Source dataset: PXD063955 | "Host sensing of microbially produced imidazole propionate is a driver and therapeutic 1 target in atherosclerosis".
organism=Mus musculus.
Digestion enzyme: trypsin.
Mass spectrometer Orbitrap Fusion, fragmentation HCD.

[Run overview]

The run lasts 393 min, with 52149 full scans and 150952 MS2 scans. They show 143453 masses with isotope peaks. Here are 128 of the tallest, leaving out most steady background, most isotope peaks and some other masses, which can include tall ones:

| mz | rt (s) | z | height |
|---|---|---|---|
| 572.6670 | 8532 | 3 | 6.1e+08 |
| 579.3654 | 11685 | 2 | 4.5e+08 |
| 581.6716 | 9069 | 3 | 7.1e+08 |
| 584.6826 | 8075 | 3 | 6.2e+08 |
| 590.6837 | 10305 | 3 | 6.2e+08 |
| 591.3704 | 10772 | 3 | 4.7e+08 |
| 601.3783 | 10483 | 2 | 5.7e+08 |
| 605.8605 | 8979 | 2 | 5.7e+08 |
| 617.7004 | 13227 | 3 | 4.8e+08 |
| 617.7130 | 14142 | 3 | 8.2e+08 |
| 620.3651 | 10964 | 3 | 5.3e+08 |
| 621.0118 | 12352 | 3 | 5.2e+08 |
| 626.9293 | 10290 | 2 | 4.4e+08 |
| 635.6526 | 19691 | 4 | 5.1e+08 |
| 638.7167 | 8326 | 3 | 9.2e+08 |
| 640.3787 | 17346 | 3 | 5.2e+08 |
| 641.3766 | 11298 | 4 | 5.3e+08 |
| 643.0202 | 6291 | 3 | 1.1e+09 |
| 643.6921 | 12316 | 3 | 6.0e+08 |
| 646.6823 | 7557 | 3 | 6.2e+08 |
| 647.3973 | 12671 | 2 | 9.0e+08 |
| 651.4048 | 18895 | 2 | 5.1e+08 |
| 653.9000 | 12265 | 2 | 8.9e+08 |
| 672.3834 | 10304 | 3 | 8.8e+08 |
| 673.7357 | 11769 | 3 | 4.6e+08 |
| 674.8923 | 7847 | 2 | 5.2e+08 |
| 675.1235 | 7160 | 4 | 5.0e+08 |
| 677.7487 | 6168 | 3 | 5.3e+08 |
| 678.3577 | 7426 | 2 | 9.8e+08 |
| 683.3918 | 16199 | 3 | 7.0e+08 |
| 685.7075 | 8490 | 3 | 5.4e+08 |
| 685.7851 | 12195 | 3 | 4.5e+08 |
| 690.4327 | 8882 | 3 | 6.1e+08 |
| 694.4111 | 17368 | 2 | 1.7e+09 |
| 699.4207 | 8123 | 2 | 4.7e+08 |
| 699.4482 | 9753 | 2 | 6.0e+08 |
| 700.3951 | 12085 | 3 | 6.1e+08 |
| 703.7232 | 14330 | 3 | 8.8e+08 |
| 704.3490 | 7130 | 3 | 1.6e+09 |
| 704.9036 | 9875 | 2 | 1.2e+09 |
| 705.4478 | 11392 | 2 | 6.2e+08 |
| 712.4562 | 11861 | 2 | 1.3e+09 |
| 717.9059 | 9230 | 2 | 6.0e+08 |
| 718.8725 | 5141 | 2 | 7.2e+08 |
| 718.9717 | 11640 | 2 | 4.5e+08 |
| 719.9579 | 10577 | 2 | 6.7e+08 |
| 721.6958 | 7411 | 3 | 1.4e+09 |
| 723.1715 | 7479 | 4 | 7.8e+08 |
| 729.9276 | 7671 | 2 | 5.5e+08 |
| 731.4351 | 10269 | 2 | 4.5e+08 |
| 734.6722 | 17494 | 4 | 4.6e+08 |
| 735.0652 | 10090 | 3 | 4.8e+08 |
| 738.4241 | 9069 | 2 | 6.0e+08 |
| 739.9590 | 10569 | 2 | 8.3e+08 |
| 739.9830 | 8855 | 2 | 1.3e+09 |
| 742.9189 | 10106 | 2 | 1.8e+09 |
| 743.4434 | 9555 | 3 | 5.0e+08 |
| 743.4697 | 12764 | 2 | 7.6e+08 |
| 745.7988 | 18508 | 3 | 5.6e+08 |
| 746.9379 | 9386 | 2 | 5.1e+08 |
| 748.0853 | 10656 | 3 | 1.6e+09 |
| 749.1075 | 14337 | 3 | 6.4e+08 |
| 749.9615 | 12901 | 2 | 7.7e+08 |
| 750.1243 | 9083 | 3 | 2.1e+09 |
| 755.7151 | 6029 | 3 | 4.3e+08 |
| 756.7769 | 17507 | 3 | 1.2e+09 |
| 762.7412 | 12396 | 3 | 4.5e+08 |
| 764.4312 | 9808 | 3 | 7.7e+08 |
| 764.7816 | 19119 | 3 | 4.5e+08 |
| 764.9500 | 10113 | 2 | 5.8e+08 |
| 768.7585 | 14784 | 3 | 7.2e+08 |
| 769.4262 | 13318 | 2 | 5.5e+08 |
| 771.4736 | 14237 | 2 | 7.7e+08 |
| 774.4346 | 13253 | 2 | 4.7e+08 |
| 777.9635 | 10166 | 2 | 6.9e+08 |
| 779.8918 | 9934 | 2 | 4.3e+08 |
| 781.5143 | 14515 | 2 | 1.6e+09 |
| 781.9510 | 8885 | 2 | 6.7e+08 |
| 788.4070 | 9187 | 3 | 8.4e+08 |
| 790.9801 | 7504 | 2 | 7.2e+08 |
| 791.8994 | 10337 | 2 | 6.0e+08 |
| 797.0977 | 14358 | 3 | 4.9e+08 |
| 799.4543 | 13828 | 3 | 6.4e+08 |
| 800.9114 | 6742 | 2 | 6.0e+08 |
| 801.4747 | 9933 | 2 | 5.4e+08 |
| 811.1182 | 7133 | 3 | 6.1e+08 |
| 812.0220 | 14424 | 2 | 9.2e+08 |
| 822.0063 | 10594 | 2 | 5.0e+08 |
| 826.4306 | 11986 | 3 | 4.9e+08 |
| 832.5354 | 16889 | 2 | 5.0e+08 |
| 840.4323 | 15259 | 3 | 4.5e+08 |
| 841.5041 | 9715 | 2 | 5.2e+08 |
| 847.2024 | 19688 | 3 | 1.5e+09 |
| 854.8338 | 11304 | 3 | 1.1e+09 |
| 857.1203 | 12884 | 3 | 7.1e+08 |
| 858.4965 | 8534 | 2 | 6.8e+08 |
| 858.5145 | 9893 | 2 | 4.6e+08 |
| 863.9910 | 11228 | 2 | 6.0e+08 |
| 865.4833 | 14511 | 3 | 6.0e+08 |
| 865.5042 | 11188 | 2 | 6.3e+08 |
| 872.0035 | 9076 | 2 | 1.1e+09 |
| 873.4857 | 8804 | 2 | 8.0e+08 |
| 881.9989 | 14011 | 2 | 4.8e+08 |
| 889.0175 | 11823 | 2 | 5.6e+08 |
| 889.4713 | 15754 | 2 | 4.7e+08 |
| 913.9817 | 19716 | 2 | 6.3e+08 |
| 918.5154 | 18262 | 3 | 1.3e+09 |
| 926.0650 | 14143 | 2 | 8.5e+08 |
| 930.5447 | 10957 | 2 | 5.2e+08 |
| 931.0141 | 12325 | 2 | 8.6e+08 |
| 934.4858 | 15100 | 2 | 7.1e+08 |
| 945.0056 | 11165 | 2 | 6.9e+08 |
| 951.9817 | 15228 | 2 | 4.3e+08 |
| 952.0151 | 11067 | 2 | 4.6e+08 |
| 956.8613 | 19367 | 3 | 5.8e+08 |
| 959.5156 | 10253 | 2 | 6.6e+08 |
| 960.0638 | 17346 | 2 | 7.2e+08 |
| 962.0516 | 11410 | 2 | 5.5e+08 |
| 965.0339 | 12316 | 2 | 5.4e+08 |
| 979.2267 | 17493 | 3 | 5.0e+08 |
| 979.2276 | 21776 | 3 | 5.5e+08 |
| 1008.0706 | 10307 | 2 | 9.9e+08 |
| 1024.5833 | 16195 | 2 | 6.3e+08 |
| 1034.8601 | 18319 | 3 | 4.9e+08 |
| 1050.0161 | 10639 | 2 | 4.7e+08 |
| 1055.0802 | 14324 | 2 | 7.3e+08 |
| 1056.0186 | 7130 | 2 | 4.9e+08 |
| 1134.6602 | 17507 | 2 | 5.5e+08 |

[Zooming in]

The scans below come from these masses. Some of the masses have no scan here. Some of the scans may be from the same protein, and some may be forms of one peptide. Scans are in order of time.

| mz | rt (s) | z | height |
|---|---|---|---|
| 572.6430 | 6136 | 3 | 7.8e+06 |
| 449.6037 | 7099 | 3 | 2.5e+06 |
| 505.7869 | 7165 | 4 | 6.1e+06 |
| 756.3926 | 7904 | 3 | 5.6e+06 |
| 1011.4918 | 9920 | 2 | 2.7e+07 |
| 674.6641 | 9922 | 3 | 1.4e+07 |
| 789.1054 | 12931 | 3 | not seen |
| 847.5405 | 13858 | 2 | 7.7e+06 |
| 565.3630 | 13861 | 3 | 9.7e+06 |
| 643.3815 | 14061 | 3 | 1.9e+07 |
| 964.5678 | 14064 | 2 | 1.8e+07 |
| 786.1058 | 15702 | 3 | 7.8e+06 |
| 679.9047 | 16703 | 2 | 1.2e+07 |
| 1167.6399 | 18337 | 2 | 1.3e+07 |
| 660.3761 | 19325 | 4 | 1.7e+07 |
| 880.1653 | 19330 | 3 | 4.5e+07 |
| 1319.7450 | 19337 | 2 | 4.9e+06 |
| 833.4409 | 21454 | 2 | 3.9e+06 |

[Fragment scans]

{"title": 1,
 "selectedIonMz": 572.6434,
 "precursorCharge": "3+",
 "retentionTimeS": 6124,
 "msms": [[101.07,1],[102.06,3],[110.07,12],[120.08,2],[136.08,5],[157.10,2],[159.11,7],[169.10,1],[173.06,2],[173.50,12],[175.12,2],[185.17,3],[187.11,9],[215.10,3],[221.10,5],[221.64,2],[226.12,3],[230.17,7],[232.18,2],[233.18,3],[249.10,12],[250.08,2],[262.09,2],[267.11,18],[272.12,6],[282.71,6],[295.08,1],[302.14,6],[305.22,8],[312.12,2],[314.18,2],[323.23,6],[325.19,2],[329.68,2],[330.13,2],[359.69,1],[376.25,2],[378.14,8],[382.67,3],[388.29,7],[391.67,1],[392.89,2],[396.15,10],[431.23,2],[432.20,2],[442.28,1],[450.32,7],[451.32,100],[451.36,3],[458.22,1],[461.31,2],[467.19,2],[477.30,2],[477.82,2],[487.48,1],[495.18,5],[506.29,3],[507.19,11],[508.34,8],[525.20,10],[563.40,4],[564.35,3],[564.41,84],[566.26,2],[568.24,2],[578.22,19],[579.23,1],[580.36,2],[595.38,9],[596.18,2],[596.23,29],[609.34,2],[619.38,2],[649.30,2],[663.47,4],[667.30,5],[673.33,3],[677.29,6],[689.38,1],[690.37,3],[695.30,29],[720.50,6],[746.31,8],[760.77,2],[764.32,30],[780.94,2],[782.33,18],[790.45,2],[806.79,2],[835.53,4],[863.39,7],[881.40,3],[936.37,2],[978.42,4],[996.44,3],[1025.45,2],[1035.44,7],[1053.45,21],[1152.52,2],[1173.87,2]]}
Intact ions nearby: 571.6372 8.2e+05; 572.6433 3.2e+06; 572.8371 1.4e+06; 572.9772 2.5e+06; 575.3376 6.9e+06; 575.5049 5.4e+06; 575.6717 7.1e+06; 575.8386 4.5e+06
Interpretation: EHEEAVSVDGVLK(+304.21)
Conf.: 99%
From: S-methyl-5'-thioadenosine phosphorylase (Mtap, Q9CQ65)
Interpreted peaks: y1 +K(+304.21) = 451.32 | y2 +L = 564.41 | y2^2 = 282.71 | y3 +V = 663.47 | y4 +G = 720.50 | y5 +D = 835.53 | b2 +EH = 267.11 | b3 +E = 396.15 | b4 +E = 525.20 | b5 +A = 596.23 | b6 +V = 695.30 | b7 +S = 782.33 | b7^2 = 391.67 | b8 +V = 881.40 | b9 +D = 996.44 | b10 +G = 1053.45 | b11 +V = 1152.52 | b2-H2O = 249.10 | b3-H2O = 378.14 | b4-H2O = 507.19 | b5-H2O = 578.22 | b6-H2O = 677.29 | b7-H2O = 764.32 | b7-H2O^2 = 382.67 | b8-H2O = 863.39 | b8-H2O^2 = 432.20 | b9-H2O = 978.42 | b10-H2O = 1035.44 | a1 = 102.06 | a5 = 568.24 | a6 = 667.30 | a10 = 1025.45 | internal GV = 157.10 | internal VS-CO = 159.11 | internal VS-H2O = 169.10 | internal DG = 173.06 | internal VS = 187.11 | internal VD = 215.10 | internal VDG = 272.12 | internal SVD = 302.14 | internal EEA-H2O = 312.12 | internal EEA = 330.13 | internal HEEA = 467.19 | imm H = 110.07 | cleaved tag = 305.22

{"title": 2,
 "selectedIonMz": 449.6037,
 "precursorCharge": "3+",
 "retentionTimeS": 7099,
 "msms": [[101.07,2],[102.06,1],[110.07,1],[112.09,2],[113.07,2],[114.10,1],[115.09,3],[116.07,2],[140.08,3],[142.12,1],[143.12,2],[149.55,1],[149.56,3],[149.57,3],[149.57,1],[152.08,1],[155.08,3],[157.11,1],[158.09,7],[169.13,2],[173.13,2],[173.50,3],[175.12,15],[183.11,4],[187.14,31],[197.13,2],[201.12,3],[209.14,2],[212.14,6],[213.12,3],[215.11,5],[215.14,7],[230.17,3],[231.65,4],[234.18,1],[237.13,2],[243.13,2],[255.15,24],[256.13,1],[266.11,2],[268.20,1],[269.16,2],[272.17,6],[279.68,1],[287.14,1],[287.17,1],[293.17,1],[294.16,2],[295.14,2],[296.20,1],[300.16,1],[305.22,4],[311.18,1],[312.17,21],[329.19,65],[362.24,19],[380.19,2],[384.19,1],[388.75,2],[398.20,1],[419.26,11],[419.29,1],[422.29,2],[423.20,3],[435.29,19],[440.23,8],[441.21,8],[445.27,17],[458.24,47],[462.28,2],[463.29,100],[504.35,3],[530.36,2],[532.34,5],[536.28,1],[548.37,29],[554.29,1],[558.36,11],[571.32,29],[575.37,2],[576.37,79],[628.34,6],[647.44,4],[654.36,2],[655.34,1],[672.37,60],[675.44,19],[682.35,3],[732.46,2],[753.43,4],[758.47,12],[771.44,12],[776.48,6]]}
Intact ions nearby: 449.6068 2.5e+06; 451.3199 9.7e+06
Interpretation: (+304.21)-GTIVTIEGPR
Conf.: 99%
From: S-methyl-5'-thioadenosine phosphorylase (Mtap, Q9CQ65)
Interpreted peaks: y1 +R = 175.12 | y2 +P = 272.17 | y3 +G = 329.19 | y4 +E = 458.24 | y5 +I = 571.32 | y6 +T = 672.37 | y7 +V = 771.44 | b1 +(+304.21)-G = 362.24 | b2 +T = 463.29 | b3 +I = 576.37 | b4 +V = 675.44 | b5 +T = 776.48 | y1-H2O = 157.11 | y1-NH3 = 158.09 | y2-NH3 = 255.15 | y3-H2O = 311.18 | y3-NH3 = 312.17 | y4-H2O = 440.23 | y4-NH3 = 441.21 | y5-NH3 = 554.29 | y6-H2O = 654.36 | y6-NH3 = 655.34 | y7-H2O = 753.43 | b2-H2O = 445.27 | b3-H2O = 558.36 | b5-H2O = 758.47 | a2 = 435.29 | a3 = 548.37 | a4 = 647.44 | internal GP = 155.08 | internal VT-CO = 173.13 | internal VT-H2O = 183.11 | internal TI-CO = 187.14 | internal TI-H2O = 197.13 | internal VT = 201.12 | internal TI = 215.14 | internal IE = 243.13 | internal IEG = 300.16 | imm E = 102.06 | imm R-NH3 = 112.09 | cleaved tag = 305.22

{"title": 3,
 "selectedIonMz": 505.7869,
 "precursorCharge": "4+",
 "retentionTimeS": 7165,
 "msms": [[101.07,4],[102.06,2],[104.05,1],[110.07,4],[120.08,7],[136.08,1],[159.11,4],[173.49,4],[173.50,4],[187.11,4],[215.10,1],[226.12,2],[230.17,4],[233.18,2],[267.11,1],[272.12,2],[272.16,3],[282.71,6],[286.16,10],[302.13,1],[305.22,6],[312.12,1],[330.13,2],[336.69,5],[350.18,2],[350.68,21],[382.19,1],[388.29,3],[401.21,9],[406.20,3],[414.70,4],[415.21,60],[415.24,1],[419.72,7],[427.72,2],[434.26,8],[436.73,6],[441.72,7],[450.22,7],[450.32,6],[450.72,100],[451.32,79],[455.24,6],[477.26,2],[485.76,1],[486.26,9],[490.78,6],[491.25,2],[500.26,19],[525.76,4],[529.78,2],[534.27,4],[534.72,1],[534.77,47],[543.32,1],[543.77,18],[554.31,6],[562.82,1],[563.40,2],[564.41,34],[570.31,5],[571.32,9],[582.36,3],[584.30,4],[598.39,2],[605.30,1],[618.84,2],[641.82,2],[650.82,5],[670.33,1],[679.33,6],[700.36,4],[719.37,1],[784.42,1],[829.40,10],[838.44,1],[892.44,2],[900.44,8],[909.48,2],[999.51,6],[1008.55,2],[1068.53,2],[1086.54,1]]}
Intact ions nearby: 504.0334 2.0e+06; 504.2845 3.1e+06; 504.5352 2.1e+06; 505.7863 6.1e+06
Against scan 1, this peptide measures about 304.21 Da heavier. Recurring here: that scan's y1, y2 and y2^2. Shifted by that mass: scan 1's b2 to 571.32, b3 to 700.36, b4 to 829.40, b5 to 900.44, b6 to 999.51.
Interpretation: (+304.21)-EHEEAVSVDGVLK(+304.21)
Conf.: 99%
From: S-methyl-5'-thioadenosine phosphorylase (Mtap, Q9CQ65)
Interpreted peaks: y1 +K(+304.21) = 451.32 | y2 +L = 564.41 | y2^2 = 282.71 | b1 +(+304.21)-E = 434.26 | b2 +H = 571.32 | b2^2 = 286.16 | b3 +E = 700.36 | b3^2 = 350.68 | b4 +E = 829.40 | b4^2 = 415.21 | b5 +A = 900.44 | b5^2 = 450.72 | b6 +V = 999.51 | b6^2 = 500.26 | b7 +S = 1086.54 | b7^2 = 543.77 | b9^2 +VD = 650.82 | b10^2 +G = 679.33 | b4-H2O^2 = 406.20 | b5-H2O^2 = 441.72 | b6-H2O^2 = 491.25 | b7-H2O = 1068.53 | b7-H2O^2 = 534.77 | b8-H2O^2 = 584.30 | b9-H2O^2 = 641.82 | b10-H2O^2 = 670.33 | a2 = 543.32 | internal VS-CO = 159.11 | internal VS = 187.11 | internal VD = 215.10 | internal HE = 267.11 | internal VDG = 272.12 | internal SVD = 302.13 | internal EEA-H2O = 312.12 | internal EEA = 330.13 | imm E = 102.06 | imm H = 110.07 | cleaved tag = 305.22
Likely interfering peptide: (+304.21)-RFDDAVVQSDMK(+304.21) [z=4] - y2 = 582.36 | y4 = 784.42 | b4 = 838.44 | b5 = 909.48 | b6 = 1008.55

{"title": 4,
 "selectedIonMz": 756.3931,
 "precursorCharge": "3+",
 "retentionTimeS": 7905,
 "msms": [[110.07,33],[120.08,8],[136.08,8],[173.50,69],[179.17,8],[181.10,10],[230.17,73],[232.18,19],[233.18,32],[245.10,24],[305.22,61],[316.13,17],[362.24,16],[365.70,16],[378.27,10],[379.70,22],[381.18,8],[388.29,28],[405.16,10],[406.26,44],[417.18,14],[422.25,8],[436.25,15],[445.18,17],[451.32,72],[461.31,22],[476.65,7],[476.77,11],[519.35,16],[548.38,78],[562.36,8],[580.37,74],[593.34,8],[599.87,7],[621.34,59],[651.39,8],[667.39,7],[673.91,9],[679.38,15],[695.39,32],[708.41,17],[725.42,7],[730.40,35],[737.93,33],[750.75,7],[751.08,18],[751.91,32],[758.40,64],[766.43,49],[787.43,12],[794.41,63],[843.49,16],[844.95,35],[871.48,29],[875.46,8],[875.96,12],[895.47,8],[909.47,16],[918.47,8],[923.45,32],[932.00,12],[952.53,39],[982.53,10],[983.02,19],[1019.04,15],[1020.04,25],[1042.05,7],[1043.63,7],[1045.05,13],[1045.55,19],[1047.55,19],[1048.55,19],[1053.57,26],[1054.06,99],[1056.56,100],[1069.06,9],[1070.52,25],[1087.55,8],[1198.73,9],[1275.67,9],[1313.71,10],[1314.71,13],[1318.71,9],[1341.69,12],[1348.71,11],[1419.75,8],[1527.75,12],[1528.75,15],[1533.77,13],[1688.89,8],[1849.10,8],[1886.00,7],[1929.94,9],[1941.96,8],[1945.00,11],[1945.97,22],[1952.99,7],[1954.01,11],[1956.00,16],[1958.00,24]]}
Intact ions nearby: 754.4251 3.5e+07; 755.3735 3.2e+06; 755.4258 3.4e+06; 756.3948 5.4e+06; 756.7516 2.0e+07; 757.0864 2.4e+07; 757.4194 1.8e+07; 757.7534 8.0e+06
Interpretation: (+304.21)-GVC(+57.02)HIPM(+15.99)AEPFC(+57.02)PK(+304.21)
Conf.: 99%
From: S-methyl-5'-thioadenosine phosphorylase (Mtap, Q9CQ65)
Interpreted peaks: y1 +K(+304.21) = 451.32 | y2 +P = 548.38 | y3 +C(+57.02) = 708.41 | y5 +PF = 952.53 | y5^2 = 476.77 | b1 +(+304.21)-G = 362.24 | b2 +V = 461.31 | b3 +C(+57.02) = 621.34 | b4 +H = 758.40 | b4^2 = 379.70 | b5 +I = 871.48 | b5^2 = 436.25 | b10-CH4SO = 1348.71 | a3 = 593.34 | a4 = 730.40 | a5 = 843.49 | internal PM(+15.99)A = 316.13 | internal PFC(+57.02) = 405.16 | internal PM(+15.99)AE = 445.18 | imm H = 110.07 | imm F = 120.08 | cleaved tag = 305.22

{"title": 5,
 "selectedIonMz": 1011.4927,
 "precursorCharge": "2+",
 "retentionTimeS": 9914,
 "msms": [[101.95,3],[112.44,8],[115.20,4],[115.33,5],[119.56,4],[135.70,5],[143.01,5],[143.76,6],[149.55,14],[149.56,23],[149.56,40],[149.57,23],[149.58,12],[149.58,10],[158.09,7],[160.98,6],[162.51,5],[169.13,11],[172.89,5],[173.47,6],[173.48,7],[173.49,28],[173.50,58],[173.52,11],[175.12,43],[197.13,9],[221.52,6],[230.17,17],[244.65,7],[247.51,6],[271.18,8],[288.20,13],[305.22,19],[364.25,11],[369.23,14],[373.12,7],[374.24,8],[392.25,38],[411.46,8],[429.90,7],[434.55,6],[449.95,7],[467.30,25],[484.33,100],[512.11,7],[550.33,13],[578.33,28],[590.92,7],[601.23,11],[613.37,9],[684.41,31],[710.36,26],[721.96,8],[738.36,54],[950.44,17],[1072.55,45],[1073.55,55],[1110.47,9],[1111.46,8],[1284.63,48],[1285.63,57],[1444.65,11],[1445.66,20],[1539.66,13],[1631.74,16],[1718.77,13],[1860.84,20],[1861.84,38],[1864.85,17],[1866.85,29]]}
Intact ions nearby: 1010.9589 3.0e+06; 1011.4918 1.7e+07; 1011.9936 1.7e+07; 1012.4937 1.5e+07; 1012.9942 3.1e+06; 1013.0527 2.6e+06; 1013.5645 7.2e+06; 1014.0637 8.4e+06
Interpretation: (+304.21)-SWC(+57.02)PDC(+57.02)VEAEPVIR
Conf.: 99%
From: Thioredoxin domain-containing protein 17 (Txndc17, Q9CQM5)
Interpreted peaks: y1 +R = 175.12 | y2 +I = 288.20 | y4 +PV = 484.33 | y5 +E = 613.37 | y6 +A = 684.41 | y9 +C(+57.02)VE = 1072.55 | y11 +PD = 1284.63 | y12 +C(+57.02) = 1444.65 | b1 +(+304.21)-S = 392.25 | b2 +W = 578.33 | b3 +C(+57.02) = 738.36 | b5 +PD = 950.44 | b6 +C(+57.02) = 1110.47 | y1-NH3 = 158.09 | y2-NH3 = 271.18 | y4-NH3 = 467.30 | a1 = 364.25 | a2 = 550.33 | a3 = 710.36 | internal PV-CO = 169.13 | internal PV = 197.13 | internal C(+57.02)PD = 373.12 | internal PDC(+57.02)VE = 601.23 | cleaved tag = 305.22 | y9+i = 1073.55 | y11+i = 1285.63

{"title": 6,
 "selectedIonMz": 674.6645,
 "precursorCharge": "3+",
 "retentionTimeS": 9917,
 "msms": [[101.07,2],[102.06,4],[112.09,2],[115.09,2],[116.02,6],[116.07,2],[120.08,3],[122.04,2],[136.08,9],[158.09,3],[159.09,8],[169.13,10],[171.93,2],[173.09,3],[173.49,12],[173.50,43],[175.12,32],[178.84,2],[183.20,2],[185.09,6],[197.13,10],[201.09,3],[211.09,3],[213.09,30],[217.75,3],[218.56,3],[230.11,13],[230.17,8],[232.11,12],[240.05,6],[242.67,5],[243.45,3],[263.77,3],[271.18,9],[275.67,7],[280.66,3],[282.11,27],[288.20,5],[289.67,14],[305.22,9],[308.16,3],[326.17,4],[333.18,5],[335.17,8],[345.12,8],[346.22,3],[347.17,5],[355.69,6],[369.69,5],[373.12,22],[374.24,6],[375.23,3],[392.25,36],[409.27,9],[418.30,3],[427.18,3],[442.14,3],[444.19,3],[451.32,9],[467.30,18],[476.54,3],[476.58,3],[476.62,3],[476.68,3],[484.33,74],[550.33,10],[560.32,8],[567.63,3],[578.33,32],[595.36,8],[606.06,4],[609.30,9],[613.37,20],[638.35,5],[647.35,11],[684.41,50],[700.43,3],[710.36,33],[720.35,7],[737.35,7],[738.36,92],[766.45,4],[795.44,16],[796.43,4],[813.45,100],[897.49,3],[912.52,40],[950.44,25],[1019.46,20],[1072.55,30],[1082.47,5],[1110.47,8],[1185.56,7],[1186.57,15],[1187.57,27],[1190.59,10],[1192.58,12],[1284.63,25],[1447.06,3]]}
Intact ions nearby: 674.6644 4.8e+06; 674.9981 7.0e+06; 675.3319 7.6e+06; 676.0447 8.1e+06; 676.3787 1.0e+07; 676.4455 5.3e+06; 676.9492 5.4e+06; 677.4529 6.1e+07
Same neutral mass as scan 5, at another charge and at about the same time. The peaks in common include scan 5's b6, y1, y2, y4, y5, y6, y9 and y11.
Interpretation: (+304.21)-SWC(+57.02)PDC(+57.02)VEAEPVIR
Conf.: 99%
From: Thioredoxin domain-containing protein 17 (Txndc17, Q9CQM5)
Interpreted peaks: y1 +R = 175.12 | y2 +I = 288.20 | y4 +PV = 484.33 | y4^2 = 242.67 | y5 +E = 613.37 | y6 +A = 684.41 | y7 +E = 813.45 | y8 +V = 912.52 | y9 +C(+57.02) = 1072.55 | y10 +D = 1187.57 | y11 +P = 1284.63 | b1 +(+304.21)-S = 392.25 | b2 +W = 578.33 | b3 +C(+57.02) = 738.36 | b5 +PD = 950.44 | b6 +C(+57.02) = 1110.47 | y1-NH3 = 158.09 | y2-NH3 = 271.18 | y4-NH3 = 467.30 | y5-H2O = 595.36 | y7-H2O = 795.44 | y7-NH3 = 796.43 | b2-H2O = 560.32 | b3-H2O = 720.35 | a2 = 550.33 | a3 = 710.36 | a6 = 1082.47 | internal PV-CO = 169.13 | internal EA-CO = 173.09 | internal PD-CO = 185.09 | internal PV = 197.13 | internal EA = 201.09 | internal PD = 213.09 | internal C(+57.02)PD = 373.12 | internal EAEP = 427.18 | imm E = 102.06 | imm R-NH3 = 112.09 | imm W = 159.09 | cleaved tag = 305.22

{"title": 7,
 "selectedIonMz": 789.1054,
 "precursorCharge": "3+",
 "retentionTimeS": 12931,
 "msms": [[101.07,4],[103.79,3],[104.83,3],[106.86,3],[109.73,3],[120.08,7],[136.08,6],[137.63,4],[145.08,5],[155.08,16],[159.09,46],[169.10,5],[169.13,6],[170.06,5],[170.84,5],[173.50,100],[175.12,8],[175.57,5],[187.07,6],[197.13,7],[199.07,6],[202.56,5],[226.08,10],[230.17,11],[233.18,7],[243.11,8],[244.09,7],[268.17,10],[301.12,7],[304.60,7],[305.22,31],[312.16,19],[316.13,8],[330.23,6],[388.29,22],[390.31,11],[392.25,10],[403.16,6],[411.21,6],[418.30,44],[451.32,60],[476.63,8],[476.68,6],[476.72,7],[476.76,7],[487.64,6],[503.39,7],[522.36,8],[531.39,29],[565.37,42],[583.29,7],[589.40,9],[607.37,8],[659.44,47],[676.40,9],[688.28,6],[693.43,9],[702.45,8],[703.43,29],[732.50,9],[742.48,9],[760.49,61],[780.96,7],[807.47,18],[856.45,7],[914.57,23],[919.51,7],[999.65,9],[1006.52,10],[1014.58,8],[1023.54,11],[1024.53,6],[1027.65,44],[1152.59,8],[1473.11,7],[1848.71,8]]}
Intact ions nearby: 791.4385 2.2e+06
Interpretation: (+304.21)-IIQTPGLWESENQNK(+304.21)
Conf.: 99%
From: Ras-related protein Rab-18 (Rab18, P35293)
Interpreted peaks: y1 +K(+304.21) = 451.32 | y2 +N = 565.37 | y3 +Q = 693.43 | y4 +N = 807.47 | y6 +SE = 1023.54 | y7 +E = 1152.59 | b1 +(+304.21)-I = 418.30 | b2 +I = 531.39 | b3 +Q = 659.44 | b4 +T = 760.49 | b6 +PG = 914.57 | b7 +L = 1027.65 | y3-NH3 = 676.40 | y6-NH3 = 1006.52 | b4-H2O = 742.48 | a1 = 390.31 | a2 = 503.39 | a4 = 732.50 | internal PG = 155.08 | internal EN-H2O = 226.08 | internal NQ = 243.11 | internal EN = 244.09 | internal PGL = 268.17 | internal WE = 316.13 | internal WES = 403.16 | internal PGLWE = 583.29 | imm Q = 101.07 | imm W = 159.09 | cleaved tag = 305.22

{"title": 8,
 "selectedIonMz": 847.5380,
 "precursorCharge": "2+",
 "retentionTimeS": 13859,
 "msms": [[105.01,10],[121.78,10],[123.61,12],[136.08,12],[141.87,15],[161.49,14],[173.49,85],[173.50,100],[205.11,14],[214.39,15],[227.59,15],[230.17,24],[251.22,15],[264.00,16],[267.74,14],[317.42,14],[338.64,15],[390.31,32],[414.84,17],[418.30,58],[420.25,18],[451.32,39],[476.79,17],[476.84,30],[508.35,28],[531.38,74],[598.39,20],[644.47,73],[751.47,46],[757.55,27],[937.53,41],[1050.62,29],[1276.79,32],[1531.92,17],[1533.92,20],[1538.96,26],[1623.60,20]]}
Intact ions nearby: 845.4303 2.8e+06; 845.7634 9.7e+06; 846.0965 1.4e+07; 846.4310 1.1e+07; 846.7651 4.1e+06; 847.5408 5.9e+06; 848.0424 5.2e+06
Interpretation: (+304.21)-ILIIGESGVGK(+304.21)
Conf.: 99%
From: Ras-related protein Rab-18 (Rab18, P35293)
Interpreted peaks: y1 +K(+304.21) = 451.32 | y2 +G = 508.35 | y5 +SGV = 751.47 | y7 +GE = 937.53 | y8 +I = 1050.62 | y10 +LI = 1276.79 | b1 +(+304.21)-I = 418.30 | b2 +L = 531.38 | b3 +I = 644.47 | b4 +I = 757.55 | a1 = 390.31

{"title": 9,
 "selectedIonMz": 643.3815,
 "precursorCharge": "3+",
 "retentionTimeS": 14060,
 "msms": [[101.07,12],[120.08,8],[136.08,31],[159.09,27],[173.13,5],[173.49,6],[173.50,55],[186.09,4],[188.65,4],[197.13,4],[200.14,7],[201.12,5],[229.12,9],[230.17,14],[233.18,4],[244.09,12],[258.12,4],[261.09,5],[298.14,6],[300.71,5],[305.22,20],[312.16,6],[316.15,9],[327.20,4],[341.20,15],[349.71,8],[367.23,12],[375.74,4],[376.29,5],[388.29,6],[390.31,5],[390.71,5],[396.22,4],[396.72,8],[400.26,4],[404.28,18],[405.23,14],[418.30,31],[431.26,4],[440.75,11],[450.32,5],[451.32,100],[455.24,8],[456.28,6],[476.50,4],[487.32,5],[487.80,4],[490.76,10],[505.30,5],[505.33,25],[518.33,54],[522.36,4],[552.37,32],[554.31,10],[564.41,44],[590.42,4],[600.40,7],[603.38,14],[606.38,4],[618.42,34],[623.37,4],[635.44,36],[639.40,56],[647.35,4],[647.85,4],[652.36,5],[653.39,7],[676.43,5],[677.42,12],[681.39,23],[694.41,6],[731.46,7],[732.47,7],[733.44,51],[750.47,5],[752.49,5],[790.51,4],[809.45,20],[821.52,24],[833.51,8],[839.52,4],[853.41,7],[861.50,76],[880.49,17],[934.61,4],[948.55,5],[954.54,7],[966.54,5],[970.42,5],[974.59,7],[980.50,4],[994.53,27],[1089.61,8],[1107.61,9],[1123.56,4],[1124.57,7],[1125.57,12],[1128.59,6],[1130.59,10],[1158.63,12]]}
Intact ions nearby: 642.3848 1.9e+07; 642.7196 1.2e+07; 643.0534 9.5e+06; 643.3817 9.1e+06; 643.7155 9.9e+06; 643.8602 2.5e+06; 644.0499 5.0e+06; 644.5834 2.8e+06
Interpretation: (+304.21)-VNYQANIWALK(+304.21)
Conf.: 99%
From: S-methyl-5'-thioadenosine phosphorylase (Mtap, Q9CQ65)
Interpreted peaks: y1 +K(+304.21) = 451.32 | y2 +L = 564.41 | y3 +A = 635.44 | y4 +W = 821.52 | y5 +I = 934.61 | b1 +(+304.21)-V = 404.28 | b2 +N = 518.33 | b3 +Y = 681.39 | b4 +Q = 809.45 | b5 +A = 880.49 | b6 +N = 994.53 | b7 +I = 1107.61 | y3-NH3 = 618.42 | b7-H2O = 1089.61 | a1 = 376.29 | a3 = 653.39 | a6 = 966.54 | imm Q = 101.07 | imm Y = 136.08 | imm W = 159.09 | cleaved tag = 305.22

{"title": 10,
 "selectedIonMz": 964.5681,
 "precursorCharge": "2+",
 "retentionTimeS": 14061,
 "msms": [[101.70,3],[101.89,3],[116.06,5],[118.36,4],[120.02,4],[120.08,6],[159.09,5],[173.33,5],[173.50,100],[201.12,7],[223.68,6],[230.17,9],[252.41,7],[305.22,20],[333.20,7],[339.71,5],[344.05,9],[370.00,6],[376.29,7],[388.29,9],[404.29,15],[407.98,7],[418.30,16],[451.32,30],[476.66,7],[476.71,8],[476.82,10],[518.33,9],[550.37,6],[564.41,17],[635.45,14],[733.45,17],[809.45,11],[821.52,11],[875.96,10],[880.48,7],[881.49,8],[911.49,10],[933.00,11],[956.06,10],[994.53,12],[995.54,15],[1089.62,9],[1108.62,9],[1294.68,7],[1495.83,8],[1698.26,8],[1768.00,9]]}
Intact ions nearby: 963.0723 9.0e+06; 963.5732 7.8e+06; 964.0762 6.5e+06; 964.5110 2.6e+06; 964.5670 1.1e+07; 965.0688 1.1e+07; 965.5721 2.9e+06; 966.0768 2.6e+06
Same neutral mass as scan 9, in a different charge state and at about the same time. Shared peaks include scan 9's b2, b4, b5, b6, y1, y2, y3 and y4.
Interpretation: (+304.21)-VNYQANIWALK(+304.21)
Conf.: 99%
From: S-methyl-5'-thioadenosine phosphorylase (Mtap, Q9CQ65)
Interpreted peaks: y1 +K(+304.21) = 451.32 | y2 +L = 564.41 | y3 +A = 635.45 | y4 +W = 821.52 | b1 +(+304.21)-V = 404.29 | b2 +N = 518.33 | b4 +YQ = 809.45 | b5 +A = 880.48 | b6 +N = 994.53 | b7-H2O = 1089.62 | a1 = 376.29 | p-NH3^2 = 956.06 | imm W = 159.09 | cleaved tag = 305.22 | b6+i = 995.54

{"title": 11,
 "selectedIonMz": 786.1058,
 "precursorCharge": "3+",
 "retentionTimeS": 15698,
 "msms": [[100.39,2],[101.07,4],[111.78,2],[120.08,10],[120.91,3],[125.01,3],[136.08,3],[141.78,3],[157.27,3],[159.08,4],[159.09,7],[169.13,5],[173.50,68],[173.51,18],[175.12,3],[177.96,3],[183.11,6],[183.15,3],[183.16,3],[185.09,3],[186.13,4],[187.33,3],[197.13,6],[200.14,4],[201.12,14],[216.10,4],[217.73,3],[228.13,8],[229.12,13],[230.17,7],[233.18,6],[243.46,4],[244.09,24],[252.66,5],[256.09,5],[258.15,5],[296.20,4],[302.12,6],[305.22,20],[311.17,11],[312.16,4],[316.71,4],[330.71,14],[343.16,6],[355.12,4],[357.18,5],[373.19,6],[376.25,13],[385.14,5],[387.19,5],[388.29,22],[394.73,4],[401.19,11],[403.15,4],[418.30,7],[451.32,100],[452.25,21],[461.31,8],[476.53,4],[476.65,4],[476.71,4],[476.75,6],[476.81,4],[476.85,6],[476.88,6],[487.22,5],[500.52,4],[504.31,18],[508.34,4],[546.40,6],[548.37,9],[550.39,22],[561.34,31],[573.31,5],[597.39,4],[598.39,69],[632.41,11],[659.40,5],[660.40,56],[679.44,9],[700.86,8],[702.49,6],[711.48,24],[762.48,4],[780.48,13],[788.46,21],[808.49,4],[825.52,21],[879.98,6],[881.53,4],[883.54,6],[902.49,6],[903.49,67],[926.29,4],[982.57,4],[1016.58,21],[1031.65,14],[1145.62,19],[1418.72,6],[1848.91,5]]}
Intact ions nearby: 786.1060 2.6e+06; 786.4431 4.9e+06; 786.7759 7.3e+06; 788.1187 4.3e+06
Interpretation: (+304.21)-AQGVQDLEGTDLNLFK(+304.21)
Conf.: 99%
From: Proheparin-binding EGF-like growth factor (Hbegf, Q06186)
Interpreted peaks: y1 +K(+304.21) = 451.32 | y2 +F = 598.39 | y3 +L = 711.48 | y4 +N = 825.52 | b1 +(+304.21)-A = 376.25 | b2 +Q = 504.31 | b3 +G = 561.34 | b4 +V = 660.40 | b5 +Q = 788.46 | b6 +D = 903.49 | b7 +L = 1016.58 | b8 +E = 1145.62 | b11 +GTD = 1418.72 | y4-NH3 = 808.49 | a4 = 632.41 | internal GT = 159.08 | internal VQ-CO = 200.14 | internal DL-CO = 201.12 | internal QD-CO = 216.10 | internal VQ = 228.13 | internal DL = 229.12 | internal QD = 244.09 | internal VQD = 343.16 | internal QDL = 357.18 | internal GTDL = 387.19 | internal EGTD = 403.15 | imm Q = 101.07 | imm F = 120.08 | cleaved tag = 305.22

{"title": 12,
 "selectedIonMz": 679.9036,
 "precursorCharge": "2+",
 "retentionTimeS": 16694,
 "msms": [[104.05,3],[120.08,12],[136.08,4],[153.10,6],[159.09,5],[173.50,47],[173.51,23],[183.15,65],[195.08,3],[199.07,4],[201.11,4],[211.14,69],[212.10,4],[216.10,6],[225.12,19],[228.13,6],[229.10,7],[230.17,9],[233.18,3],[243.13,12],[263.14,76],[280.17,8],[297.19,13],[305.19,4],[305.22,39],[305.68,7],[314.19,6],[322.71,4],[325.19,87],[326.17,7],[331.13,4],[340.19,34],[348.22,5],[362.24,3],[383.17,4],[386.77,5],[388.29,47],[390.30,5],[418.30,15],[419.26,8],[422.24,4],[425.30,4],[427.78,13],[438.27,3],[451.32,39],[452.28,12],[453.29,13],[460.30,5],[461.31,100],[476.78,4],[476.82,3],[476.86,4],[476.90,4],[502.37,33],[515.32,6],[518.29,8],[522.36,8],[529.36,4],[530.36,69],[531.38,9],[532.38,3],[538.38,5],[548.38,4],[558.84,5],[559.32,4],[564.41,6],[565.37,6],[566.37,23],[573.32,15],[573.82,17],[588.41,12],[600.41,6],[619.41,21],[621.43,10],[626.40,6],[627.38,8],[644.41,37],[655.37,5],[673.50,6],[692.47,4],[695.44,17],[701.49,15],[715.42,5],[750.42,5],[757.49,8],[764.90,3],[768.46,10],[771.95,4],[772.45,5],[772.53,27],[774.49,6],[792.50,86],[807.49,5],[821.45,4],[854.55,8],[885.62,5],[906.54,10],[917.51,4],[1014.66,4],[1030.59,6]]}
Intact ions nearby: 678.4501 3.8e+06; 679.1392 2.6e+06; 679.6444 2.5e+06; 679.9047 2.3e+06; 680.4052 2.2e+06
Interpretation: unidentified

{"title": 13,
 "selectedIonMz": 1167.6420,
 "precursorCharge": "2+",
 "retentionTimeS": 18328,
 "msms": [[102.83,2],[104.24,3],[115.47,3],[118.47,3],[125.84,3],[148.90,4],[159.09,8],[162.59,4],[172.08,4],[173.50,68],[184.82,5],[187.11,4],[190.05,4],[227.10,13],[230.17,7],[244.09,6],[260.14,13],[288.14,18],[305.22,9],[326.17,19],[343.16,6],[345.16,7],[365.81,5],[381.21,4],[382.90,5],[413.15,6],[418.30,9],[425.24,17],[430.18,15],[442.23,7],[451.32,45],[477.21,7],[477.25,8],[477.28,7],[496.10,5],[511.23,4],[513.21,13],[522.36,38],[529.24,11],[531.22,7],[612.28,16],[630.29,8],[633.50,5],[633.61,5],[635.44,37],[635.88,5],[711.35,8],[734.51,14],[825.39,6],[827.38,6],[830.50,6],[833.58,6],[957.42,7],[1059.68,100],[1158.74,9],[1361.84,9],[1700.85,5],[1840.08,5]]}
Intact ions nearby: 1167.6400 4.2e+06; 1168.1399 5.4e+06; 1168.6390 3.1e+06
Interpretation: TWGADVVNMTTVPEVVLAK(+304.21)
Conf.: 99%
From: S-methyl-5'-thioadenosine phosphorylase (Mtap, Q9CQ65)
Interpreted peaks: y1 +K(+304.21) = 451.32 | y2 +A = 522.36 | y3 +L = 635.44 | y4 +V = 734.51 | y5 +V = 833.58 | y7 +PE = 1059.68 | y8 +V = 1158.74 | b2 +TW = 288.14 | b3 +G = 345.16 | b5 +AD = 531.22 | b6 +V = 630.29 | b5-H2O = 513.21 | b6-H2O = 612.28 | b7-H2O = 711.35 | b8-H2O = 825.39 | b9-NH3 = 957.42 | a2 = 260.14 | internal PE = 227.10 | internal GAD = 244.09 | internal VPE = 326.17 | internal GADV = 343.16 | internal VPEV = 425.24 | internal WGAD = 430.18 | imm W = 159.09 | cleaved tag = 305.22

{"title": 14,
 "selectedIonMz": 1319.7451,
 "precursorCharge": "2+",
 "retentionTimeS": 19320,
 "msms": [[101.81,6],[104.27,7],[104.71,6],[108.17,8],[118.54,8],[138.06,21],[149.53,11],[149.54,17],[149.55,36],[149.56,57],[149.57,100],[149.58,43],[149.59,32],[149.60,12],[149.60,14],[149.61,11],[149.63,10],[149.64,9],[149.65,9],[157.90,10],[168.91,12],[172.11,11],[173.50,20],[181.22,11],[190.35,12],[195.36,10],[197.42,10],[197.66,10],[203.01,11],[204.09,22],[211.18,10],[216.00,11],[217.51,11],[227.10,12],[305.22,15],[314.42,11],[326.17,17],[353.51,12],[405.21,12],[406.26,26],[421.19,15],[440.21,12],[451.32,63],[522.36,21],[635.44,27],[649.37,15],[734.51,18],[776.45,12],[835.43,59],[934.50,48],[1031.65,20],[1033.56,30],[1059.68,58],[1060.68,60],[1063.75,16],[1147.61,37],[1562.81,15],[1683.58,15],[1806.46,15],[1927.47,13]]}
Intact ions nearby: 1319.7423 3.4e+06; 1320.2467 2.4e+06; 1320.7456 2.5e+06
Compared with scan 13, the neutral mass is about 304.21 Da heavier. Shared peaks include scan 13's y1, y2, y3, y4 and y7. Moved by the same mass: that scan's b3 to 649.37, b5 to 835.43, b6 to 934.50.
Interpretation: (+304.21)-TWGADVVNMTTVPEVVLAK(+304.21)
Conf.: 99%
From: S-methyl-5'-thioadenosine phosphorylase (Mtap, Q9CQ65)
Interpreted peaks: y1 +K(+304.21) = 451.32 | y2 +A = 522.36 | y3 +L = 635.44 | y4 +V = 734.51 | y7 +PEV = 1059.68 | b1 +(+304.21)-T = 406.26 | b3 +WG = 649.37 | b5 +AD = 835.43 | b6 +V = 934.50 | b7 +V = 1033.56 | b8 +N = 1147.61 | internal VPE = 326.17 | cleaved tag = 305.22 | y7+i = 1060.68

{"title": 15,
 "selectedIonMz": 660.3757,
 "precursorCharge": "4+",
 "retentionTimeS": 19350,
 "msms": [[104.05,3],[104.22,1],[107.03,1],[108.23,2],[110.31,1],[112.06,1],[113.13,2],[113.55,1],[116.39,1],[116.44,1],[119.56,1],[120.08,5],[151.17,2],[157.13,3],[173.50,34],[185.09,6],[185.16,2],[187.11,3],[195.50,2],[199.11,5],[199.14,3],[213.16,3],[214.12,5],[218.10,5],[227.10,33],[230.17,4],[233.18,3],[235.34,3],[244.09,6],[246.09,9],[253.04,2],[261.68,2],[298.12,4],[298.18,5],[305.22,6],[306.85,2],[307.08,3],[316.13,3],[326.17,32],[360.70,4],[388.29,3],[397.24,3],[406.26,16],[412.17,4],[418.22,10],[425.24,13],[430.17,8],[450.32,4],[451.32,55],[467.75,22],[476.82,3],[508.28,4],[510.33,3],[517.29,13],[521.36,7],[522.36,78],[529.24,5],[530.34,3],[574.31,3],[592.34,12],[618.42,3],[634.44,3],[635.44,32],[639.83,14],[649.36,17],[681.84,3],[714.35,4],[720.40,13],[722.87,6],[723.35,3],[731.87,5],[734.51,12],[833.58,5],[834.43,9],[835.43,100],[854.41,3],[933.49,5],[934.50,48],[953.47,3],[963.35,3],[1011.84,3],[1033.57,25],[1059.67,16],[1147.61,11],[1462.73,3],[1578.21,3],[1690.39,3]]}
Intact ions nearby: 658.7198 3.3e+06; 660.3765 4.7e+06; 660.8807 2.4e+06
The same neutral mass as scan 14, at another charge and at about the same time. The peaks in common include scan 14's b6, b7, b8, y1, y2, y3, y4 and y7.
Interpretation: (+304.21)-TWGADVVNMTTVPEVVLAK(+304.21)
Conf.: 99%
From: S-methyl-5'-thioadenosine phosphorylase (Mtap, Q9CQ65)
Interpreted peaks: y1 +K(+304.21) = 451.32 | y2 +A = 522.36 | y2^2 = 261.68 | y3 +L = 635.44 | y4 +V = 734.51 | y5 +V = 833.58 | y7 +PE = 1059.67 | y7^2 = 530.34 | b1 +(+304.21)-T = 406.26 | b2 +W = 592.34 | b3 +G = 649.36 | b4 +A = 720.40 | b5 +D = 835.43 | b6 +V = 934.50 | b7 +V = 1033.57 | b8 +N = 1147.61 | y3-NH3 = 618.42 | b11-H2O = 1462.73 | internal VL-CO = 185.16 | internal PE-CO = 199.11 | internal VV = 199.14 | internal VL = 213.16 | internal VN = 214.12 | internal NM-CO = 218.10 | internal PE = 227.10 | internal GAD = 244.09 | internal NM = 246.09 | internal TVP = 298.18 | internal VPE = 326.17 | internal VPEV = 425.24 | internal WGAD = 430.17 | imm M = 104.05 | cleaved tag = 305.22

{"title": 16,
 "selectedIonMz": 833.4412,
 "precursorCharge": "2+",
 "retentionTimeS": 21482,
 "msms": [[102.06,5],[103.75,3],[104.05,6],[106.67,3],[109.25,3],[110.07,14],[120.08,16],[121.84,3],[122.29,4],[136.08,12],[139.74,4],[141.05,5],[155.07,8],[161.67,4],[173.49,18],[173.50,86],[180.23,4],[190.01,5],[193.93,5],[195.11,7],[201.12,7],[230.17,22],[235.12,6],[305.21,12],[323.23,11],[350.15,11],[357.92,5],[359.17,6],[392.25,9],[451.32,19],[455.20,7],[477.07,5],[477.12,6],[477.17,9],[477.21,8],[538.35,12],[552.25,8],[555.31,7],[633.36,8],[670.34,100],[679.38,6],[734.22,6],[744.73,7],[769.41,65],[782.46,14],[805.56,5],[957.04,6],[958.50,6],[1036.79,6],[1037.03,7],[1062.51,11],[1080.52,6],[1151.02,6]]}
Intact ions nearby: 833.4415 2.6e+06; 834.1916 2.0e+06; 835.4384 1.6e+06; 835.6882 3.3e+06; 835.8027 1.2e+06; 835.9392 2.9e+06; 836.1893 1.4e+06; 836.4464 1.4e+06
Interpretation: no confident match

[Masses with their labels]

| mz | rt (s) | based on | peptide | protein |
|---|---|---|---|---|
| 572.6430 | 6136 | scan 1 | EHEEAVSVDGVLK(+304.21) | Mtap |
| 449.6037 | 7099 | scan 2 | (+304.21)-GTIVTIEGPR | Mtap |
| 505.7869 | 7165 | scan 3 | (+304.21)-EHEEAVSVDGVLK(+304.21) | Mtap |
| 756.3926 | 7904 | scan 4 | (+304.21)-GVC(+57.02)HIPM(+15.99)AEPFC(+57.02)PK(+304.21) | Mtap |
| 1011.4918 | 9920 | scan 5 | (+304.21)-SWC(+57.02)PDC(+57.02)VEAEPVIR | Txndc17 |
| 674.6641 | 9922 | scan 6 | (+304.21)-SWC(+57.02)PDC(+57.02)VEAEPVIR | Txndc17 |
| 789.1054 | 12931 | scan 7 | (+304.21)-IIQTPGLWESENQNK(+304.21) | Rab18 |
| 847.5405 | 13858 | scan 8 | (+304.21)-ILIIGESGVGK(+304.21) | Rab18 |
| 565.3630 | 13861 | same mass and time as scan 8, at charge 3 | (+304.21)-ILIIGESGVGK(+304.21) | Rab18 |
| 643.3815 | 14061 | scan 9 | (+304.21)-VNYQANIWALK(+304.21) | Mtap |
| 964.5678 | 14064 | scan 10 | (+304.21)-VNYQANIWALK(+304.21) | Mtap |
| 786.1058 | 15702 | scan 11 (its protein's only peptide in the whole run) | (+304.21)-AQGVQDLEGTDLNLFK(+304.21) | Hbegf (rests on one peptide) |
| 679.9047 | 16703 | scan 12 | unknown | - |
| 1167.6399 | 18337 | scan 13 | TWGADVVNMTTVPEVVLAK(+304.21) | Mtap |
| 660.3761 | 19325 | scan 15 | (+304.21)-TWGADVVNMTTVPEVVLAK(+304.21) | Mtap |
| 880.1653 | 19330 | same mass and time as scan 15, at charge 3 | (+304.21)-TWGADVVNMTTVPEVVLAK(+304.21) | Mtap |
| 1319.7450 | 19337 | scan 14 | (+304.21)-TWGADVVNMTTVPEVVLAK(+304.21) | Mtap |
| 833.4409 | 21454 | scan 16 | unknown | - |

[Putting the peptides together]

- Scans 1, 2, 3, 4, 9, 10, 13, 14 and 15: 5 peptides of S-methyl-5'-thioadenosine phosphorylase (Mtap, Q9CQ65). These scans cover residues 72-82, 134-147, 167-176, 188-206 and 226-238 of its 283 residues.
- Scans 7 and 8: 2 peptides of Ras-related protein Rab-18 (Rab18, P35293). These scans cover residues 11-21 and 169-183 of its 206 residues.